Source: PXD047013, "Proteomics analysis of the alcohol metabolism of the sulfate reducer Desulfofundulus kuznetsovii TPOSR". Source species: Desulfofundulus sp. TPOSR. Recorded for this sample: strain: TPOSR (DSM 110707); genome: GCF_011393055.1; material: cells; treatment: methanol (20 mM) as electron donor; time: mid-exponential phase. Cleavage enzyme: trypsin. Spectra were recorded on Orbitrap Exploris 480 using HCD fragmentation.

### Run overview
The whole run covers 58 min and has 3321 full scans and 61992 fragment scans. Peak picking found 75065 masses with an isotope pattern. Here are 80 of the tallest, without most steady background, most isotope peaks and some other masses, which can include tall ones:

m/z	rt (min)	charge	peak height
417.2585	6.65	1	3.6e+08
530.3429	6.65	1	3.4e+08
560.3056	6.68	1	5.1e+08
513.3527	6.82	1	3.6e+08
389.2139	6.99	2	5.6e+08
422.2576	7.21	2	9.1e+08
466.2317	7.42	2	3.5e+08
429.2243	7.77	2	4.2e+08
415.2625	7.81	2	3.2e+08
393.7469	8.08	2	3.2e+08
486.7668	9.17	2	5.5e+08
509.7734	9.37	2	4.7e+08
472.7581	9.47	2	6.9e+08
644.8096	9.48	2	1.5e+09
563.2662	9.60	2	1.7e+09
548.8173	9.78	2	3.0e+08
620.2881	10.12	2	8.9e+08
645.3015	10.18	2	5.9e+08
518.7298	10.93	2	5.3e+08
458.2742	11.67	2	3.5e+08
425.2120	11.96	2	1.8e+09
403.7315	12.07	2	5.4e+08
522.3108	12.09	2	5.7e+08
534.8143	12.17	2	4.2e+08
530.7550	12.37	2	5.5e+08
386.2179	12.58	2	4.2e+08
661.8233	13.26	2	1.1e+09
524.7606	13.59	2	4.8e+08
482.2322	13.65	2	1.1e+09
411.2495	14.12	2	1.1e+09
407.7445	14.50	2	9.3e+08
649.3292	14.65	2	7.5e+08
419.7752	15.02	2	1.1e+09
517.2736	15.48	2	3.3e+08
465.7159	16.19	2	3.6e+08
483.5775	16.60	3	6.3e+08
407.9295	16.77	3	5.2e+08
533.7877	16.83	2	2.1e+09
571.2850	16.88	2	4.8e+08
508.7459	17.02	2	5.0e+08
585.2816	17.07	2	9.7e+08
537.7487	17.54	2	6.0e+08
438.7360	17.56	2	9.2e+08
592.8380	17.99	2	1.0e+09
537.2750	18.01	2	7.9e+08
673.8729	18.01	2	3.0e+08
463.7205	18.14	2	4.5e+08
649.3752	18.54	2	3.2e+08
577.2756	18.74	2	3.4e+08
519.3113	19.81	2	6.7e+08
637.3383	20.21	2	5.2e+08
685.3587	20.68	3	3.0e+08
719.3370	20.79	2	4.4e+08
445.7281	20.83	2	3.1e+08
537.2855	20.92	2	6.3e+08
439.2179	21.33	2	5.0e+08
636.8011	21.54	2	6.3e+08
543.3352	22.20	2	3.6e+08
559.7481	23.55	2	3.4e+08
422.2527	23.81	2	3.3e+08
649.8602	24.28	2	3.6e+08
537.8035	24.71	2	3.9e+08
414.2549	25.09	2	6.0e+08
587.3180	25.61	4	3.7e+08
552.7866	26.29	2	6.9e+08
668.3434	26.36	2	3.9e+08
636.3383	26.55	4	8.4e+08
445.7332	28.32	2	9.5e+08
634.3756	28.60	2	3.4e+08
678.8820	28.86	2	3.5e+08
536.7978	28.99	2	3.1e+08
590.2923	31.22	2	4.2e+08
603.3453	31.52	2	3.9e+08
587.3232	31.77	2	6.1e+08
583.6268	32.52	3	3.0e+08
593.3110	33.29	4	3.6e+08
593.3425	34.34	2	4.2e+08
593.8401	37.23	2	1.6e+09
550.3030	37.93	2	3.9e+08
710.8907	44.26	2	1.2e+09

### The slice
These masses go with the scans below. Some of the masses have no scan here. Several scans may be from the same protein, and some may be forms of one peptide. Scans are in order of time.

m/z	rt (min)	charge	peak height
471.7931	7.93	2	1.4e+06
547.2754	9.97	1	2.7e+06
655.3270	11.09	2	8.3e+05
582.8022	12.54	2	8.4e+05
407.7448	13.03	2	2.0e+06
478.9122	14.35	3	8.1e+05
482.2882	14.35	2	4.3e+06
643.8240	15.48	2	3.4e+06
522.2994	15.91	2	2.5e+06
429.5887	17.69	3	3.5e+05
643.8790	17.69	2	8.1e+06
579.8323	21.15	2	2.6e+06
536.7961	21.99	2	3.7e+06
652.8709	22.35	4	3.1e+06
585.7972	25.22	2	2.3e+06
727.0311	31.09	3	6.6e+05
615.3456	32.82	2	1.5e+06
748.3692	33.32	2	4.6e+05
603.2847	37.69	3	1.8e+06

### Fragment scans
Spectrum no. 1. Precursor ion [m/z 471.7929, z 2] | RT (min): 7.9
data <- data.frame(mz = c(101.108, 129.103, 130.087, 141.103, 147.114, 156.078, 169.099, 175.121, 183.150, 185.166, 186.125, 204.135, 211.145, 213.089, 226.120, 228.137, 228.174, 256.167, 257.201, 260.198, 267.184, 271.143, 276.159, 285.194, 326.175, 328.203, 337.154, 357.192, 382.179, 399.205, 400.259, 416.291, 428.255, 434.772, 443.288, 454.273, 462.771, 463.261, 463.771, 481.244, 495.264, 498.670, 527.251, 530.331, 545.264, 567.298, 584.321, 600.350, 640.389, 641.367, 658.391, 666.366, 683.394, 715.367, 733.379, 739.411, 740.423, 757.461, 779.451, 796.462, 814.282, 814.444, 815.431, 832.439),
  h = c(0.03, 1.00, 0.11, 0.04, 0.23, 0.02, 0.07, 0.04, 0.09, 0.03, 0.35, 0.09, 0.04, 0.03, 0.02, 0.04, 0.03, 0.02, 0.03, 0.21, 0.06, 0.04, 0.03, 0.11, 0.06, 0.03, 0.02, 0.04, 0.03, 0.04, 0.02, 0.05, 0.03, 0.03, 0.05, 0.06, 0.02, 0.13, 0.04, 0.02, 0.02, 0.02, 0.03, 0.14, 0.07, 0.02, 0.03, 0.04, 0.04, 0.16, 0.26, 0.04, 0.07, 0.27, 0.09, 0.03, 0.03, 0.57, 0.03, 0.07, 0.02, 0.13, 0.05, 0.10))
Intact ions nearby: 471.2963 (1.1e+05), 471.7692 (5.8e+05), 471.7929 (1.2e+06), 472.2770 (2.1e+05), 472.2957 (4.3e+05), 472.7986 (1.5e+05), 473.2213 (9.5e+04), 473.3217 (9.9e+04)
Fragment annotation: 129.103 y_1-H2O, 757.461 y_7, 186.125 b_2, 658.391 y_6, 147.114 y_1, 260.198 y_2, 641.367 y_6-NH3, 530.331 y_5, 130.087 y_1-NH3, 285.194 b_3, 683.394 b_7, 169.099 b_2-NH3, 267.184 b_3-H2O, 416.291 y_4, 666.366 b_7-NH3, 228.137 VQ internal, 271.143 NGV internal, 584.321 b_6, 257.201 a_3, 779.451 b_8-NH3, 434.772 y_8-NH3 2+, 228.174 KV internal, 101.108 imm. K, 567.298 b_6-NH3
Likeliest peptide: GKVQNGVLK
How sure: 0.99
From: Alanine--tRNA ligase (alaS, A0A1M6ID53, Desulfofundulus thermosubterraneus)

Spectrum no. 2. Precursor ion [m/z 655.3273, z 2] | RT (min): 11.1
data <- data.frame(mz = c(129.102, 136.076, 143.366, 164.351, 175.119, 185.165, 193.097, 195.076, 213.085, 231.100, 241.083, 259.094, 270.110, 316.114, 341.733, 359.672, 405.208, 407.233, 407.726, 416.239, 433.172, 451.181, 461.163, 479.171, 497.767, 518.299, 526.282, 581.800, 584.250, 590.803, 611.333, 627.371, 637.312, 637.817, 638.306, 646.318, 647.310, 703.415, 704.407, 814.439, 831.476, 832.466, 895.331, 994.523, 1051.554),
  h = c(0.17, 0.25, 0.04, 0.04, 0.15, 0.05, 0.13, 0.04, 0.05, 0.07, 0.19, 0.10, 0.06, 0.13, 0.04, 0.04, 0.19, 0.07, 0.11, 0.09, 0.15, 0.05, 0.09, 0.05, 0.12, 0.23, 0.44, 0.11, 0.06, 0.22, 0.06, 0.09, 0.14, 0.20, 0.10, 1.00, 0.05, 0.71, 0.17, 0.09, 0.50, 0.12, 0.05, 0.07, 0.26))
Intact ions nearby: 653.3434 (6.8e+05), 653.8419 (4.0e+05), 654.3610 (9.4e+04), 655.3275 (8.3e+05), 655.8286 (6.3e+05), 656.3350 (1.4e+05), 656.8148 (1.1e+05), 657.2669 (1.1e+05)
Fragment annotation: 646.318 parent-H2O 2+, 703.415 y_6, 831.476 y_7, 526.282 y_9 2+, 1051.554 y_9, 136.076 imm. Y, 518.299 y_4, 590.803 y_10 2+, 405.208 y_3, 241.083 b_2-H2O, 175.119 y_1, 316.114 b_3, 497.767 y_8 2+, 407.726 y_7-NH3 2+, 581.800 y_10-H2O 2+, 259.094 b_2, 461.163 b_4-H2O, 814.439 y_7-NH3, 416.239 y_7 2+, 231.100 a_2, 407.233 y_7-H2O 2+, 994.523 y_8, 451.181 a_4, 479.171 b_4
Likeliest peptide: EEGYQGKITER
How sure: 0.99
From: N-methylhydantoinase A/oxoprolinase/acetone carboxylase, beta subunit (SAMN02745219_00450, A0A1M6BMS4, Desulfofundulus thermosubterraneus)

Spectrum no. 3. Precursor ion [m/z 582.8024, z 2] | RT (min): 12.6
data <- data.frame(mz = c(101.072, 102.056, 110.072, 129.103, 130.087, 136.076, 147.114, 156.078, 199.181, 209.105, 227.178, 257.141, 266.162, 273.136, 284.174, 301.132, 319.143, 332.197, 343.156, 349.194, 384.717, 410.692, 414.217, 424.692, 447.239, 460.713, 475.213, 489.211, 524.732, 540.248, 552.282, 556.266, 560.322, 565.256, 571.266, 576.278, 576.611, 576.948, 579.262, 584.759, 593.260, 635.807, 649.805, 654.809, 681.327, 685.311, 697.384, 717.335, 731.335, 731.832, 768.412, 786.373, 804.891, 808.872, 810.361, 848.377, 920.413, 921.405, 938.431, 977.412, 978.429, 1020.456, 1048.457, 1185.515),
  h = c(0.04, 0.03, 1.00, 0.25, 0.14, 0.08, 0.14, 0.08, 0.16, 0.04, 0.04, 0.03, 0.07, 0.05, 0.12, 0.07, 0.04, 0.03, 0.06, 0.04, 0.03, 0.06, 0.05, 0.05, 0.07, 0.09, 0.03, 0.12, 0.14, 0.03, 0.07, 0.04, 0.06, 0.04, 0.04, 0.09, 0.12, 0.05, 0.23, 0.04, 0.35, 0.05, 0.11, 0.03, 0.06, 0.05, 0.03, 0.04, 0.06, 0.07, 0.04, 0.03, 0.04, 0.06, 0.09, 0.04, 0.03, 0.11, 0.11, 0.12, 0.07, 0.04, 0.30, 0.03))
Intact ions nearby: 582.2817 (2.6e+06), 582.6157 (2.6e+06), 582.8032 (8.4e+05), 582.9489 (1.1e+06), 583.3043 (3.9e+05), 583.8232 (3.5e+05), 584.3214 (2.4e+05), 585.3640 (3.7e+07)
Fragment annotation: 129.103 y_1-H2O, 199.181 a_2, 130.087 y_1-NH3, 147.114 y_1, 938.431 y_8, 921.405 y_8-NH3, 460.713 y_8-H2O 2+, 810.361 y_7, 136.076 imm. Y, 552.282 y_5, 681.327 y_6, 227.178 b_2, 101.072 imm. Q, 102.056 imm. E, 920.413 y_8-H2O, 332.197 y_3
Likeliest peptide: IIQEEGYQGK
How sure: 0.99
From: N-methylhydantoinase A/oxoprolinase/acetone carboxylase, beta subunit (SAMN02745219_00450, A0A1M6BMS4, Desulfofundulus thermosubterraneus)

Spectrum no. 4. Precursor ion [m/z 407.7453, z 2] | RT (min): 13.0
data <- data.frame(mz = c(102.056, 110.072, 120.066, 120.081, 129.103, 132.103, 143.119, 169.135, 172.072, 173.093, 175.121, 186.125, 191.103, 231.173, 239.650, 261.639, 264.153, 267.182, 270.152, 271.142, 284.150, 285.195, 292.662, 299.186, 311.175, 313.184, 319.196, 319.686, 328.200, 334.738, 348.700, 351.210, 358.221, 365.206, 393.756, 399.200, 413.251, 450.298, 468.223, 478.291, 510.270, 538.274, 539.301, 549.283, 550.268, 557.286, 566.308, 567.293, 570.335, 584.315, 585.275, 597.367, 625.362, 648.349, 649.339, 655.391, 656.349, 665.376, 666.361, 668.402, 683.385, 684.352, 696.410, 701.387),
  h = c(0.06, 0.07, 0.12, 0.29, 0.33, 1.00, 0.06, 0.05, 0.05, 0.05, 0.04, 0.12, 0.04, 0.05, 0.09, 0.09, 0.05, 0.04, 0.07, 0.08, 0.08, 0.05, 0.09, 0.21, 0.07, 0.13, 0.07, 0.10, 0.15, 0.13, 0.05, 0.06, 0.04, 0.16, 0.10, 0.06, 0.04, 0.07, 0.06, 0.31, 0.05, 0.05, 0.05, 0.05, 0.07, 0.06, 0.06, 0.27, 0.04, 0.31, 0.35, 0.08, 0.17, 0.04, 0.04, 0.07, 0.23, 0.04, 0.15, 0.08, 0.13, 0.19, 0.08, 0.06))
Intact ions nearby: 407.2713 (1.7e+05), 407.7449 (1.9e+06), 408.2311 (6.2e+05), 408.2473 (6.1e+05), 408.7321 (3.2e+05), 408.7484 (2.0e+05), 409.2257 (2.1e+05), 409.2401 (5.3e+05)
Against scan 1, this peptide measures about 128.10 Da lighter. Recurring here: that scan's b_2, b_3, b_6 and b_7. Shifted by that mass: that scan's y_2 to 132.103 (y_1 here).
Fragment annotation: 132.103 y_1, 584.315 b_6, 567.293 b_6-NH3, 666.361 b_7-NH3, 683.385 b_7, 186.125 b_2, 292.662 b_6 2+, 284.150 b_6-NH3 2+, 271.142 NGV internal, 655.391 a_7, 566.308 b_6-H2O, 399.200 VQNG internal, 231.173 y_2, 510.270 b_5-NH3, 285.195 b_3, 264.153 b_5 2+, 665.376 b_7-H2O, 267.182 b_3-H2O, 413.251 b_4
Likeliest peptide: GKVQNGVL
How sure: 0.98
From: Alanine--tRNA ligase (alaS, A0A1M6ID53, Desulfofundulus thermosubterraneus)

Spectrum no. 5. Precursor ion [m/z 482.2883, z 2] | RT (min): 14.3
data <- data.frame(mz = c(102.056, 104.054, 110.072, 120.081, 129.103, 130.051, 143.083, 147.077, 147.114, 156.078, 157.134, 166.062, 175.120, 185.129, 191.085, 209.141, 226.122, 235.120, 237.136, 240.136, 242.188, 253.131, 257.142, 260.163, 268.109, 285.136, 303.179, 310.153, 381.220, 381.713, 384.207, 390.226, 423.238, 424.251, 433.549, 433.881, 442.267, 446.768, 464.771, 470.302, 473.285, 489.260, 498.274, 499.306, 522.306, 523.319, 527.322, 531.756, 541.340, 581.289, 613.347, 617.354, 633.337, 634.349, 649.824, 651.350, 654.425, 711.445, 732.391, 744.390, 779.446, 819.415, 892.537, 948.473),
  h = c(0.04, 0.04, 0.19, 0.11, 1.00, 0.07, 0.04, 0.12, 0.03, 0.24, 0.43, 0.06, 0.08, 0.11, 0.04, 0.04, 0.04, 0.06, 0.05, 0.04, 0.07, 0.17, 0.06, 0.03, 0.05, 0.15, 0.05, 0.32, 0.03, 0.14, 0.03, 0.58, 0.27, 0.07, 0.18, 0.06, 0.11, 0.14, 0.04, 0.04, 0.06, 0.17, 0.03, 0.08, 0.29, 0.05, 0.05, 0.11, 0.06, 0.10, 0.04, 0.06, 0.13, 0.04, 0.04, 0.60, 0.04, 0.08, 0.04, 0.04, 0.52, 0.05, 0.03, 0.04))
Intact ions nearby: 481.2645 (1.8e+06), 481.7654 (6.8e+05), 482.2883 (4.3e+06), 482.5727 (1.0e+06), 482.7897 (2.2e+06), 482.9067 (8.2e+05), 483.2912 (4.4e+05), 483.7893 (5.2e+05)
Fragment annotation: 651.350 y_6, 390.226 y_7 2+, 779.446 y_7, 157.134 a_2, 310.153 y_3, 522.306 y_5, 423.238 y_4, 156.078 y_1, 110.072 imm. H, 253.131 y_2, 446.768 y_8 2+, 381.713 y_7-NH3 2+, 633.337 y_6-H2O, 442.267 b_4, 185.129 b_2, 711.445 b_7, 242.188 LK internal, 235.120 y_2-H2O, 541.340 b_5, 473.285 parent-H2O 2+, 470.302 LKEV internal, 102.056 imm. E, 654.425 b_6, 892.537 y_8, 381.220 y_7-H2O 2+
Likeliest peptide: ALKEVLGPH
How sure: 0.99
From: Alanine--tRNA ligase (alaS, A0A1M6ID53, Desulfofundulus thermosubterraneus)

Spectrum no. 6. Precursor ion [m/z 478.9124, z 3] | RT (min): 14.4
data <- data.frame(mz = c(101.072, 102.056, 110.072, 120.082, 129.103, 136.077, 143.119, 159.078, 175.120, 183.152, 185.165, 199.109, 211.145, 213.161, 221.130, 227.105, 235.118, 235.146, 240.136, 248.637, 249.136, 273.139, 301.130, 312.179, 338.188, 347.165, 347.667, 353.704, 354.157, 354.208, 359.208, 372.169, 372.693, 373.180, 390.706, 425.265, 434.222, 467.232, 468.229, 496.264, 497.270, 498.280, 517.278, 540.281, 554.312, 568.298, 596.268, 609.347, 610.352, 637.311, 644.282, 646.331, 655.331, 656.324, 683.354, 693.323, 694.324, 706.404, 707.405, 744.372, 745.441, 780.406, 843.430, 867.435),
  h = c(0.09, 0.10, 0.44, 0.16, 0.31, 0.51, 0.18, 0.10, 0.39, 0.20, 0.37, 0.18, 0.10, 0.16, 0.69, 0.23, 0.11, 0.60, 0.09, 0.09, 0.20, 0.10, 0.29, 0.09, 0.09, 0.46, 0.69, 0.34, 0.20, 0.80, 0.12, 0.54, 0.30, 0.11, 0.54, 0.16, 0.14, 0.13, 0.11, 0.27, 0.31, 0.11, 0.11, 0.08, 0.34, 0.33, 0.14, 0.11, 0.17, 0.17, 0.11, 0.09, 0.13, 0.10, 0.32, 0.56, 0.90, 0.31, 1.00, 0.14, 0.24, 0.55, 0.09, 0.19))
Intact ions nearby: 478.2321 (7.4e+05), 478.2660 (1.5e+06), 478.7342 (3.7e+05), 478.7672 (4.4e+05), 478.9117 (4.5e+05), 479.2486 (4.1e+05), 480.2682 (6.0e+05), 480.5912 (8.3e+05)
Fragment annotation: 780.406 y_6, 372.169 b_3, 390.706 y_6 2+, 136.077 imm. Y, 110.072 imm. H, 175.120 y_1, 554.312 y_4, 568.298 b_5, 683.354 y_5, 301.130 b_2, 354.157 b_3-H2O, 867.435 y_7, 637.311 b_6-H2O, 425.265 y_3, 434.222 y_7 2+, 655.331 b_6, 235.118 b_4 2+, 273.139 a_2, 102.056 imm. E, 312.179 y_2
Likeliest peptide: HYAPVSPEELHR
How sure: 0.99
From: Alanine--tRNA ligase (alaS, A0A1M6ID53, Desulfofundulus thermosubterraneus)

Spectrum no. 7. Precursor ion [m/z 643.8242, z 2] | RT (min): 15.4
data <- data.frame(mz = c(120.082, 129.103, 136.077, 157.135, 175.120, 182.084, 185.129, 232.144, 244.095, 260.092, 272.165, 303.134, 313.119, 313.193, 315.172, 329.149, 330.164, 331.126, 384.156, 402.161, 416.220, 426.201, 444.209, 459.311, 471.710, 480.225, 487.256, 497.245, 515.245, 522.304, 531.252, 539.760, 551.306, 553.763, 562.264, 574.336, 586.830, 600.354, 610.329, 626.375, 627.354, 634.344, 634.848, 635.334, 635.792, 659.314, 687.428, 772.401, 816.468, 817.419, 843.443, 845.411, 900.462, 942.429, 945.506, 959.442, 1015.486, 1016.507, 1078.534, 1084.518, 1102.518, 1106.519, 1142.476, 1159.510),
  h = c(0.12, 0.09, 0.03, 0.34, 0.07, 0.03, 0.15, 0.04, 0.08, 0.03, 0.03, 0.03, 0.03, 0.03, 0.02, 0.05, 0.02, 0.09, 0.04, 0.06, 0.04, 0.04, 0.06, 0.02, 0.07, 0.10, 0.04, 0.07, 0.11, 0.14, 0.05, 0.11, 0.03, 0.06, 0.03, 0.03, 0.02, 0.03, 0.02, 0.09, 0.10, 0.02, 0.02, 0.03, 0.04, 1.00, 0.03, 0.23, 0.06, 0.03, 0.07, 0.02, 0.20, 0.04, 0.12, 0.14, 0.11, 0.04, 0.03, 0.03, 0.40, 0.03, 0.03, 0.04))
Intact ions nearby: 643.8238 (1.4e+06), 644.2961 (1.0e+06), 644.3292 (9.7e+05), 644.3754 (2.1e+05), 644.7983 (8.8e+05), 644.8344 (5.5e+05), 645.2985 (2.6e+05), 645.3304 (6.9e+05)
Fragment annotation: 659.314 y_6, 1102.518 y_11, 157.135 a_2, 772.401 y_7, 900.462 y_9, 185.129 b_2, 515.245 b_6, 1015.486 y_10, 331.126 SNE internal, 244.095 NE internal, 175.120 y_1, 843.443 y_8, 497.245 b_6-H2O, 444.209 b_5, 487.256 a_6, 232.144 y_2, 426.201 b_5-H2O, 313.119 SNE-H2O internal, 272.165 b_3, 562.264 y_5, 1084.518 y_11-H2O, 330.164 y_6 2+, 610.329 b_7-H2O
Likeliest peptide: AISDGALPSNEGR
How sure: 0.99
From: Alanine--tRNA ligase (alaS, A0A1M6ID53, Desulfofundulus thermosubterraneus)

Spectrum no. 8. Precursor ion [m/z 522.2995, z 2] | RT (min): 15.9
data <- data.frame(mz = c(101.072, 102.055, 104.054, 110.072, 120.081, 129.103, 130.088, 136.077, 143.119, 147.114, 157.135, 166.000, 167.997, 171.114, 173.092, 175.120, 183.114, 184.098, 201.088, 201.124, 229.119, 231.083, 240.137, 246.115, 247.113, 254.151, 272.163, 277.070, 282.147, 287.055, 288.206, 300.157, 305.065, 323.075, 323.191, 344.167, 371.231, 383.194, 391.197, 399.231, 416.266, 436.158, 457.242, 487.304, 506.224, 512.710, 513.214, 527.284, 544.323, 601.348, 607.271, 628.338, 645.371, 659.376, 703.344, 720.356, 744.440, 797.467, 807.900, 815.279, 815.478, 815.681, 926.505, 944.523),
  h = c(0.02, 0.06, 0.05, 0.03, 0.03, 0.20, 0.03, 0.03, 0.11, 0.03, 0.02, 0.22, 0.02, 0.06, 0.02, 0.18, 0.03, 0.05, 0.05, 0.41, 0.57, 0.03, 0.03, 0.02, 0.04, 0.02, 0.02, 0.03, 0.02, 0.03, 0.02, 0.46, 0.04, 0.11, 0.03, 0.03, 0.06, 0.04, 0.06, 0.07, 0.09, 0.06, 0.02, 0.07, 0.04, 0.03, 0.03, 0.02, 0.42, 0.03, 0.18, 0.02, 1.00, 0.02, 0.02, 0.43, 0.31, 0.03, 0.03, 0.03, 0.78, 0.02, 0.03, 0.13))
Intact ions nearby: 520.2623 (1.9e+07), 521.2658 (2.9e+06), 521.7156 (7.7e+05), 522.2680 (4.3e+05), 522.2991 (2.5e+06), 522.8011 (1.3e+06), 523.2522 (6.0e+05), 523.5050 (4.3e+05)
Fragment annotation: 645.371 y_7, 815.478 y_9, 229.119 b_2, 300.157 b_3, 544.323 y_6, 201.124 a_2, 744.440 y_8, 175.120 y_1, 944.523 y_10, 143.119 AV-CO internal, 416.266 y_4, 487.304 y_5, 399.231 b_4, 371.231 a_4, 102.055 imm. E, 171.114 AV internal, 201.088 EA internal, 323.191 y_7 2+, 797.467 y_9-H2O, 926.505 y_10-H2O, 282.147 b_3-H2O, 272.163 a_3, 628.338 b_7, 288.206 y_2, 173.092 EA-CO internal
Likeliest peptide: VEAVTGAGALR
How sure: 0.99
From: Alanine--tRNA ligase (alaS, A0A1M6ID53, Desulfofundulus thermosubterraneus)

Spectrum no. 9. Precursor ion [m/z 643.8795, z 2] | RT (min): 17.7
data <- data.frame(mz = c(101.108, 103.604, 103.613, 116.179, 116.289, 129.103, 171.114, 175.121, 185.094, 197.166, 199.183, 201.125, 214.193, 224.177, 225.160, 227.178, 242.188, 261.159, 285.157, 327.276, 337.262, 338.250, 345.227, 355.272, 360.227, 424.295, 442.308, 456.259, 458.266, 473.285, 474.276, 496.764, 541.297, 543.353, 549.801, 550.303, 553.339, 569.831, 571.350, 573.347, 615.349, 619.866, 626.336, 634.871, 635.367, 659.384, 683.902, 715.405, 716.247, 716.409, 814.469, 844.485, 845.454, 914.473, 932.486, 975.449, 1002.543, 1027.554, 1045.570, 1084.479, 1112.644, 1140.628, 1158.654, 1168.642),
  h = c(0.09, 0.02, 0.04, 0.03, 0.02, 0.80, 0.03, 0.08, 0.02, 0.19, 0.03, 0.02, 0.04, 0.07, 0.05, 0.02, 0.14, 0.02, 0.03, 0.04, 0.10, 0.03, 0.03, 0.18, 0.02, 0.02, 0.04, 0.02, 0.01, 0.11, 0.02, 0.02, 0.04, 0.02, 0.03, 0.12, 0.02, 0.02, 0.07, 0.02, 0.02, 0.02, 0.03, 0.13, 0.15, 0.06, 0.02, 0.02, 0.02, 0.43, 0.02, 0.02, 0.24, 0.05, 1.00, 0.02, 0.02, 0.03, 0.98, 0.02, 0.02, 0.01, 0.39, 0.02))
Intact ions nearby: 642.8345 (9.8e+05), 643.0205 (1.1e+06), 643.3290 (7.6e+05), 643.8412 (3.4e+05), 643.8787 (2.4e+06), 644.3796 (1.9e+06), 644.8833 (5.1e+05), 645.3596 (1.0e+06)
Fragment annotation: 932.486 y_10, 1045.570 y_11, 716.409 y_8, 1158.654 y_12, 845.454 y_9, 355.272 b_3, 635.367 parent-NH3 2+, 242.188 b_2, 634.871 parent-H2O 2+, 473.285 y_5, 337.262 b_3-H2O, 101.108 a_1, 175.121 y_1, 571.350 b_5, 224.177 b_2-H2O, 659.384 y_7, 914.473 y_10-H2O, 225.160 b_2-NH3, 327.276 a_3, 214.193 a_2, 442.308 b_4, 1027.554 y_11-H2O, 171.114 GL internal, 285.157 VGAG internal, 338.250 b_3-NH3, 345.227 y_3, 199.183 LI-CO internal, 814.469 b_8, 553.339 b_5-H2O, 424.295 b_4-H2O, 715.405 b_7, 227.178 LI internal, 543.353 a_5, 1112.644 b_12, 201.125 IS internal, 456.259 y_5-NH3
Likeliest peptide: KLISEGSVGAGLR
How sure: 0.99
From: Alanine--tRNA ligase (alaS, A0A1M6ID53, Desulfofundulus thermosubterraneus)

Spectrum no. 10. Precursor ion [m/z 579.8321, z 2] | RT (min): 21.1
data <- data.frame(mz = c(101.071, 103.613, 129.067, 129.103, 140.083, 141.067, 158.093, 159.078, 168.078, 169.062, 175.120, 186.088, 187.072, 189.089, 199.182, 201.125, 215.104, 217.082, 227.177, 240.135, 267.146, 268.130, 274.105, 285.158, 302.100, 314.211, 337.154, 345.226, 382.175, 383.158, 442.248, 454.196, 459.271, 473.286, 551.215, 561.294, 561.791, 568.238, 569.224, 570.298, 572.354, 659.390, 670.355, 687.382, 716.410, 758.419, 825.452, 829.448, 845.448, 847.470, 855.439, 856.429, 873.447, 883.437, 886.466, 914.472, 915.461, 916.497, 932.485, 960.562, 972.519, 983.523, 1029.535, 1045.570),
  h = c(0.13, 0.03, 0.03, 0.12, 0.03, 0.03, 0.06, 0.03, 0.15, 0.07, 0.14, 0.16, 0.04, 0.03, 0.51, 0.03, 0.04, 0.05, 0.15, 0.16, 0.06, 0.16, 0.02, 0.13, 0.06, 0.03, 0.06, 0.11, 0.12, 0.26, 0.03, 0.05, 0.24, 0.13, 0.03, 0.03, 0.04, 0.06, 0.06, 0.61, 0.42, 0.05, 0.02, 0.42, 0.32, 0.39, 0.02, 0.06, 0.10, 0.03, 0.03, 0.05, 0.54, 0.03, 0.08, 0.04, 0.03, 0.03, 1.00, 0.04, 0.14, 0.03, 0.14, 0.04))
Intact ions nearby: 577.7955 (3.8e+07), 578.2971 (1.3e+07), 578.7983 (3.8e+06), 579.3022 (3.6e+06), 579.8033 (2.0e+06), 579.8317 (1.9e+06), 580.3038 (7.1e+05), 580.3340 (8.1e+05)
Compared with scan 9, the neutral mass is about 128.09 Da lighter. Recurring here: scan 9's y_1, y_3, y_5, y_7, y_8, y_9, y_10 and y_11. Moved by the same mass: scan 9's b_3 to 227.177 (b_2 here), b_4 to 314.211 (b_3 here).
Fragment annotation: 932.485 y_10, 199.182 a_2, 572.354 y_6, 716.410 y_8, 186.088 GAG internal, 227.177 b_2, 175.120 y_1, 473.286 y_5, 285.158 VGAG internal, 345.226 y_3, 845.448 y_9, 158.093 y_1-NH3, 659.390 y_7, 1045.570 y_11, 914.472 y_10-H2O, 314.211 b_3, 915.461 y_10-NH3, 274.105 SEG internal
Likeliest peptide: LISEGSVGAGLR
How sure: 0.99
From: Alanine--tRNA ligase (alaS, A0A1M6ID53, Desulfofundulus thermosubterraneus)

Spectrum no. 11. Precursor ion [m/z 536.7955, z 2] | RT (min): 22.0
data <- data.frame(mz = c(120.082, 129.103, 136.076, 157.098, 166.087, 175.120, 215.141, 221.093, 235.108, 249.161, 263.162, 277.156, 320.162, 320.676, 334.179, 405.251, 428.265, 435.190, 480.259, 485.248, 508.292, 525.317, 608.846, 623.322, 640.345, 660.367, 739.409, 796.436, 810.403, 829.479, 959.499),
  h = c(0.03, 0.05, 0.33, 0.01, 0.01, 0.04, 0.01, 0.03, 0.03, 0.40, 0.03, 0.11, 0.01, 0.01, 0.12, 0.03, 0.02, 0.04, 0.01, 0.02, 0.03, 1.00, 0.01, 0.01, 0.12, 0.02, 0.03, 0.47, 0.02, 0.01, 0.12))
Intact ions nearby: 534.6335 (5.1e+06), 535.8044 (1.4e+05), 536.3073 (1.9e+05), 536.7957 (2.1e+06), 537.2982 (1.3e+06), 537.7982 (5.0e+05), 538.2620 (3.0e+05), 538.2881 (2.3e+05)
Fragment annotation: 525.317 y_5, 796.436 y_8, 249.161 a_2, 136.076 imm. Y, 640.345 y_6, 959.499 y_9, 334.179 b_3, 277.156 b_2, 129.103 GV-CO internal, 435.190 YGVD internal, 175.120 y_1, 221.093 YG internal, 739.409 y_7, 508.292 y_5-NH3, 263.162 y_5 2+, 428.265 y_4, 320.676 y_6 2+, 320.162 YGV internal, 157.098 GV internal, 480.259 y_9 2+, 623.322 y_6-NH3
Likeliest peptide: LYGVDPGPVR
How sure: 0.99
From: Bifunctional phosphoglucose/phosphomannose isomerase (SAMN02745219_00584, A0A1M6C3N7, Desulfofundulus thermosubterraneus)

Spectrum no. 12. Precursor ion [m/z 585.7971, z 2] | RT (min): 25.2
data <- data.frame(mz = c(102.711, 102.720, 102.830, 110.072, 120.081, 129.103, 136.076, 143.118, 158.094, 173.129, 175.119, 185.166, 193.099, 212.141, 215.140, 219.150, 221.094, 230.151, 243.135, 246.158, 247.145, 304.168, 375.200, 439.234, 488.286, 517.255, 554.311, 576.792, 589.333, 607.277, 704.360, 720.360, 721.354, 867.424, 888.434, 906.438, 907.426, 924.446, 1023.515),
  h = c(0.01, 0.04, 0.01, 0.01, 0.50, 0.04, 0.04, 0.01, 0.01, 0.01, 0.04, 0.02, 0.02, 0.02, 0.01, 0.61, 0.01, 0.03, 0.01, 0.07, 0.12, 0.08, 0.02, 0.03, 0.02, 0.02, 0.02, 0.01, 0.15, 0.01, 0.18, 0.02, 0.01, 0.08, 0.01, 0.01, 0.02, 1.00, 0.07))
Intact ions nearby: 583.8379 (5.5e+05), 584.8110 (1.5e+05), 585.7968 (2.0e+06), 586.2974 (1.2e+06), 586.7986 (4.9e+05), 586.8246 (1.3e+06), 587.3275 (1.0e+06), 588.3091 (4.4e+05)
Fragment annotation: 924.446 y_8, 219.150 a_2, 120.081 imm. F, 704.360 y_6, 589.333 y_5, 247.145 b_2, 867.424 y_7, 304.168 b_3, 1023.515 y_9, 246.158 y_2, 136.076 imm. Y, 175.119 y_1, 193.099 GY-CO internal, 375.200 y_3, 488.286 y_4, 907.426 b_8-H2O, 215.140 TL internal, 906.438 y_8-H2O, 576.792 parent-H2O 2+, 243.135 LE internal, 221.094 GY internal, 158.094 y_1-NH3
Likeliest peptide: FVGYDTLEAR
How sure: 0.99
From: Alanine--tRNA ligase (alaS, A0A1M6ID53, Desulfofundulus thermosubterraneus)

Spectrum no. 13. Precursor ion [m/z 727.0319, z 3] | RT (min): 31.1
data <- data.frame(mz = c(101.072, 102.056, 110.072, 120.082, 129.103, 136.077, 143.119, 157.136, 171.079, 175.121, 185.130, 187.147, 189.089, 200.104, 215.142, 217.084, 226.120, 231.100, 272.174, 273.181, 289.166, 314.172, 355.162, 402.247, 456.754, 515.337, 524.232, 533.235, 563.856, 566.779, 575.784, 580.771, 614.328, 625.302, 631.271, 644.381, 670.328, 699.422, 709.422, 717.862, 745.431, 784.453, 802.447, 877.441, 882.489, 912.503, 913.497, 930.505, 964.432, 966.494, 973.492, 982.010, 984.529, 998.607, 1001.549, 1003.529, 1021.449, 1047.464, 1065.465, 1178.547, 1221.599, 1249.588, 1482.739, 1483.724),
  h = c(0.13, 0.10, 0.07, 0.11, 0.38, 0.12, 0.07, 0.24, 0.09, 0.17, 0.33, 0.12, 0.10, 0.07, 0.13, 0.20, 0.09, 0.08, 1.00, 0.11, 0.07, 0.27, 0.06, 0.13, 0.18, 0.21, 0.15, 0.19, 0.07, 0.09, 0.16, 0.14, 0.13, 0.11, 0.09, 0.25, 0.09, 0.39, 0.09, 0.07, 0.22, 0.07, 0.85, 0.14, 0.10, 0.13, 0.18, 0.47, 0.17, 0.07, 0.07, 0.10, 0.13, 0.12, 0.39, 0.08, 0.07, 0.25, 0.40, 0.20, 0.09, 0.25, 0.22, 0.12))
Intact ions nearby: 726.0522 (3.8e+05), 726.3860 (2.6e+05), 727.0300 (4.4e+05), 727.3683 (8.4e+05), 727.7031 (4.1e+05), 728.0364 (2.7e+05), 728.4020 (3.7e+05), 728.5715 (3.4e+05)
Fragment annotation: 802.447 y_7, 930.505 y_8, 1065.465 b_9, 1001.549 y_9, 185.130 LA internal, 1047.464 b_9-H2O, 1249.588 b_11, 644.381 y_5, 157.136 LA-CO internal, 745.431 y_6, 515.337 y_4, 1178.547 b_10, 217.084 b_2, 533.235 b_9 2+, 456.754 y_8-H2O 2+, 913.497 y_8-NH3, 175.121 y_1, 524.232 b_9-H2O 2+, 580.771 b_10-H2O 2+, 101.072 imm. Q, 912.503 y_8-H2O, 402.247 y_3, 215.142 TL internal, 984.529 y_9-NH3, 187.147 TL-CO internal, 120.082 imm. F, 625.302 b_11 2+, 982.010 y_17 2+, 189.089 a_2, 102.056 imm. E, 631.271 b_5, 231.100 ET internal, 289.166 y_2, 973.492 y_17-NH3 2+, 200.104 AQ internal
Likeliest peptide: SEEERFGETLAQGTEILNR
How sure: 0.99
From: Alanine--tRNA ligase (alaS, A0A1M6ID53, Desulfofundulus thermosubterraneus)

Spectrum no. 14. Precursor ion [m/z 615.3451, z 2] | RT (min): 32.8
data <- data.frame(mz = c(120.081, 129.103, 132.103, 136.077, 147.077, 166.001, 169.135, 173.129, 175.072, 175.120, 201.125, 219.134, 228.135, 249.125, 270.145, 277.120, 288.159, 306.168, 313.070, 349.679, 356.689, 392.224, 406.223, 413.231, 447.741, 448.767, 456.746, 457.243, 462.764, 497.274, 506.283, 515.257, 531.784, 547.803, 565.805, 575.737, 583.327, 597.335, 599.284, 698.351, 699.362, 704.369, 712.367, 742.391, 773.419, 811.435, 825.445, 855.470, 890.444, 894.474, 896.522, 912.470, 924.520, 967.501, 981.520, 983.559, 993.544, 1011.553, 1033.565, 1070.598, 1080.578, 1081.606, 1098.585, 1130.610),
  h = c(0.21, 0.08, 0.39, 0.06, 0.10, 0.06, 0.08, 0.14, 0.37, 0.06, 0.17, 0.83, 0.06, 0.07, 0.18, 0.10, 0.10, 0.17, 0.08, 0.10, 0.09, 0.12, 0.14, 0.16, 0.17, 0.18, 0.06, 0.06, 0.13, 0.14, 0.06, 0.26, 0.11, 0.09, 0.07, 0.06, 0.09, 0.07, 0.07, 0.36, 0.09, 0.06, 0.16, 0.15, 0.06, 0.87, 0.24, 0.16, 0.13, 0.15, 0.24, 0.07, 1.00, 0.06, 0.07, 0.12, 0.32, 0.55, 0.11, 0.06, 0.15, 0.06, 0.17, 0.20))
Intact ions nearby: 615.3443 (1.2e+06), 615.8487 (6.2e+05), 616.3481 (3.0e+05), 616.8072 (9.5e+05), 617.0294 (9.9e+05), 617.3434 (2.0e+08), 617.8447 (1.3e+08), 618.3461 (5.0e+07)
Fragment annotation: 924.520 b_8, 811.435 b_7, 219.134 y_2, 1011.553 b_9, 132.103 y_1, 175.072 SS internal, 698.351 b_6, 993.544 b_9-H2O, 896.522 a_8, 1130.610 y_10, 1098.585 b_10, 201.125 y_2-H2O, 306.168 y_3, 712.367 PTREDL internal, 1080.578 b_10-H2O, 406.223 b_7 2+, 497.274 b_9-H2O 2+, 462.764 b_8 2+, 983.559 a_9, 1033.565 y_9, 147.077 SS-CO internal, 288.159 y_3-H2O, 349.679 b_6 2+, 583.327 b_5, 169.135 a_2, 565.805 y_10 2+, 599.284 PTRED internal, 506.283 b_9 2+
Likeliest peptide: VPTREDLLSSL
How sure: 0.99
From: N-methylhydantoinase A/oxoprolinase/acetone carboxylase, beta subunit (SAMN02745219_00450, A0A1M6BMS4, Desulfofundulus thermosubterraneus)

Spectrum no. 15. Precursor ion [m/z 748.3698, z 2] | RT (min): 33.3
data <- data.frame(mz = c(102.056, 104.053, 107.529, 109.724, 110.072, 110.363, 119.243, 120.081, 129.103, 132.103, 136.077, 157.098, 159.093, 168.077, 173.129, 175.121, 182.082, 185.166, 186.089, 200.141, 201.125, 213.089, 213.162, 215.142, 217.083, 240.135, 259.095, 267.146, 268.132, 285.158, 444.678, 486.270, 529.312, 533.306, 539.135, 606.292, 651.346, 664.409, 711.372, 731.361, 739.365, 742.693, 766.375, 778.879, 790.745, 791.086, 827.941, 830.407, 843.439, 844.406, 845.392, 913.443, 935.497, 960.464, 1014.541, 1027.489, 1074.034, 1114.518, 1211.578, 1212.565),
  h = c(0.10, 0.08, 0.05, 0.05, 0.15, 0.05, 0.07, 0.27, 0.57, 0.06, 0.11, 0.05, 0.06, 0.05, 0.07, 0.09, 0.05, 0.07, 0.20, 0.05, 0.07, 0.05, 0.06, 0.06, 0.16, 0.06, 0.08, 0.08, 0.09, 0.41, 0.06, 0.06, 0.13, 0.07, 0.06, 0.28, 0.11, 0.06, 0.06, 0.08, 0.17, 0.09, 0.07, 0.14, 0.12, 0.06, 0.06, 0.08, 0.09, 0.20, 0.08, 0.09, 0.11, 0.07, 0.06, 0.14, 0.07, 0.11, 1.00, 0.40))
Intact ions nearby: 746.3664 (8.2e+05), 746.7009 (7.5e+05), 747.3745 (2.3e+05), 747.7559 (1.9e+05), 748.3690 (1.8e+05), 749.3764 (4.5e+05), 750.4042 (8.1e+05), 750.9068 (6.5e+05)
Fragment annotation: 1211.578 y_10, 129.103 GV-CO internal, 285.158 b_3, 606.292 y_10 2+, 120.081 imm. F, 186.089 b_2, 739.365 parent-H2O 2+, 217.083 DT internal, 1027.489 y_8, 1114.518 y_9, 651.346 y_5, 175.121 y_1, 268.132 b_3-NH3, 913.443 y_7, 845.392 b_8, 267.146 b_3-H2O, 766.375 y_6, 157.098 GV internal, 168.077 b_2-H2O
Likeliest peptide: QGVPSNFDTDLFR
How sure: 0.99
From: Alanine--tRNA ligase (alaS, A0A1M6ID53, Desulfofundulus thermosubterraneus)

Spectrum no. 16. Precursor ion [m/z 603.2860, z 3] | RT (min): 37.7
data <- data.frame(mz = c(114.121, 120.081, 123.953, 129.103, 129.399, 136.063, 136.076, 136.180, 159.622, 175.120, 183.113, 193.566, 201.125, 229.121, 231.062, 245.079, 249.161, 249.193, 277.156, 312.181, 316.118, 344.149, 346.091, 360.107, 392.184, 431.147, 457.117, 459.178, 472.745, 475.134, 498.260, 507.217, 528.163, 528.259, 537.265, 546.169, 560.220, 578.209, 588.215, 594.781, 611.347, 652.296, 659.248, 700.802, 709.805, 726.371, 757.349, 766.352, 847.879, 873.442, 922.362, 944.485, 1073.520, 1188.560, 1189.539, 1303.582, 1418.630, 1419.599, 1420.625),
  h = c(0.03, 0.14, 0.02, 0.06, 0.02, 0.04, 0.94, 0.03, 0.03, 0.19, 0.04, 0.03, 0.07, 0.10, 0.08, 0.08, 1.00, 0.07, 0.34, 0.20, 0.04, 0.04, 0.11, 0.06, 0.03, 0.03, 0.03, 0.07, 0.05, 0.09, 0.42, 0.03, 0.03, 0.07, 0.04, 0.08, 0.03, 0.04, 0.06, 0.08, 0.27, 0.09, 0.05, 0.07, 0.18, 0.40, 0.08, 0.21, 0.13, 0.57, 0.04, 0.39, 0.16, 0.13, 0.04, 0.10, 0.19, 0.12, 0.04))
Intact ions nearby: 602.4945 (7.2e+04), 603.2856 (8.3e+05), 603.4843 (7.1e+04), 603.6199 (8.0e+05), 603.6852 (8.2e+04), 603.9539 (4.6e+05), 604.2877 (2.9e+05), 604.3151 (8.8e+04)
Fragment annotation: 249.161 a_2, 136.076 imm. Y, 873.442 y_6, 498.260 y_3, 726.371 y_5, 944.485 y_7, 277.156 b_2, 611.347 y_4, 766.352 y_12 2+, 312.181 y_2, 1418.630 y_11, 175.120 y_1, 709.805 y_11 2+, 1073.520 y_8, 120.081 imm. F, 847.879 y_13 2+, 1188.560 y_9, 346.091 DDD internal, 229.121 LD internal, 1303.582 y_10, 652.296 y_10 2+, 475.134 DDDE internal, 245.079 DE internal, 594.781 y_9 2+, 231.062 DD internal, 757.349 y_12-H2O 2+, 528.259 y_8-H2O 2+, 201.125 LD-CO internal, 459.178 LDDD internal, 700.802 y_11-H2O 2+, 360.107 DDE internal, 472.745 y_7 2+, 344.149 LDD internal, 316.118 DEA internal, 537.265 y_8 2+, 392.184 YLD internal, 431.147 DDEA internal
Likeliest peptide: IYLDDDEAFDIWHR
How sure: 0.99
From: Alanine--tRNA ligase (alaS, A0A1M6ID53, Desulfofundulus thermosubterraneus)

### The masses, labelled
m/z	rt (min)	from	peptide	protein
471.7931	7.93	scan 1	GKVQNGVLK	alaS
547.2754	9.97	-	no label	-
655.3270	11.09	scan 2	EEGYQGKITER	N-methylhydantoinase A/oxoprolinase/acetone carboxylase, beta subunit (A0A1M6BMS4)
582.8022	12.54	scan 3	IIQEEGYQGK	N-methylhydantoinase A/oxoprolinase/acetone carboxylase, beta subunit (A0A1M6BMS4)
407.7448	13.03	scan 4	GKVQNGVL	alaS
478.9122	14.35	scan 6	HYAPVSPEELHR	alaS
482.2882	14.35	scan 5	ALKEVLGPH	alaS
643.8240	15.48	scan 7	AISDGALPSNEGR	alaS
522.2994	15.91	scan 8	VEAVTGAGALR	alaS
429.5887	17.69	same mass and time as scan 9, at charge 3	KLISEGSVGAGLR	alaS
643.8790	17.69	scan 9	KLISEGSVGAGLR	alaS
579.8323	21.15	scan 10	LISEGSVGAGLR	alaS
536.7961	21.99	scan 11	LYGVDPGPVR	Bifunctional phosphoglucose/phosphomannose isomerase (A0A1M6C3N7)
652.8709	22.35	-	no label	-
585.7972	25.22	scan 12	FVGYDTLEAR	alaS
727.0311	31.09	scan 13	SEEERFGETLAQGTEILNR	alaS
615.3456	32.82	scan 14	VPTREDLLSSL	N-methylhydantoinase A/oxoprolinase/acetone carboxylase, beta subunit (A0A1M6BMS4)
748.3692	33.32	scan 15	QGVPSNFDTDLFR	alaS
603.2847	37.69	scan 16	IYLDDDEAFDIWHR	alaS

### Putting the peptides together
- Scans 1, 4, 5, 6, 7, 8, 9, 10, 12, 13, 15 and 16: 12 peptides of Alanine--tRNA ligase (alaS, A0A1M6ID53, Desulfofundulus thermosubterraneus). These scans cover residues 124-137, 234-246, 283-295, 351-369, 457-466, 535-543, 573-581, 600-611, 681-693 and 695-705 of its 878 residues.
- Scans 2, 3 and 14: 3 peptides of N-methylhydantoinase A/oxoprolinase/acetone carboxylase, beta subunit (SAMN02745219_00450, A0A1M6BMS4, Desulfofundulus thermosubterraneus). These scans cover residues 28-38 and 474-487 of its 560 residues.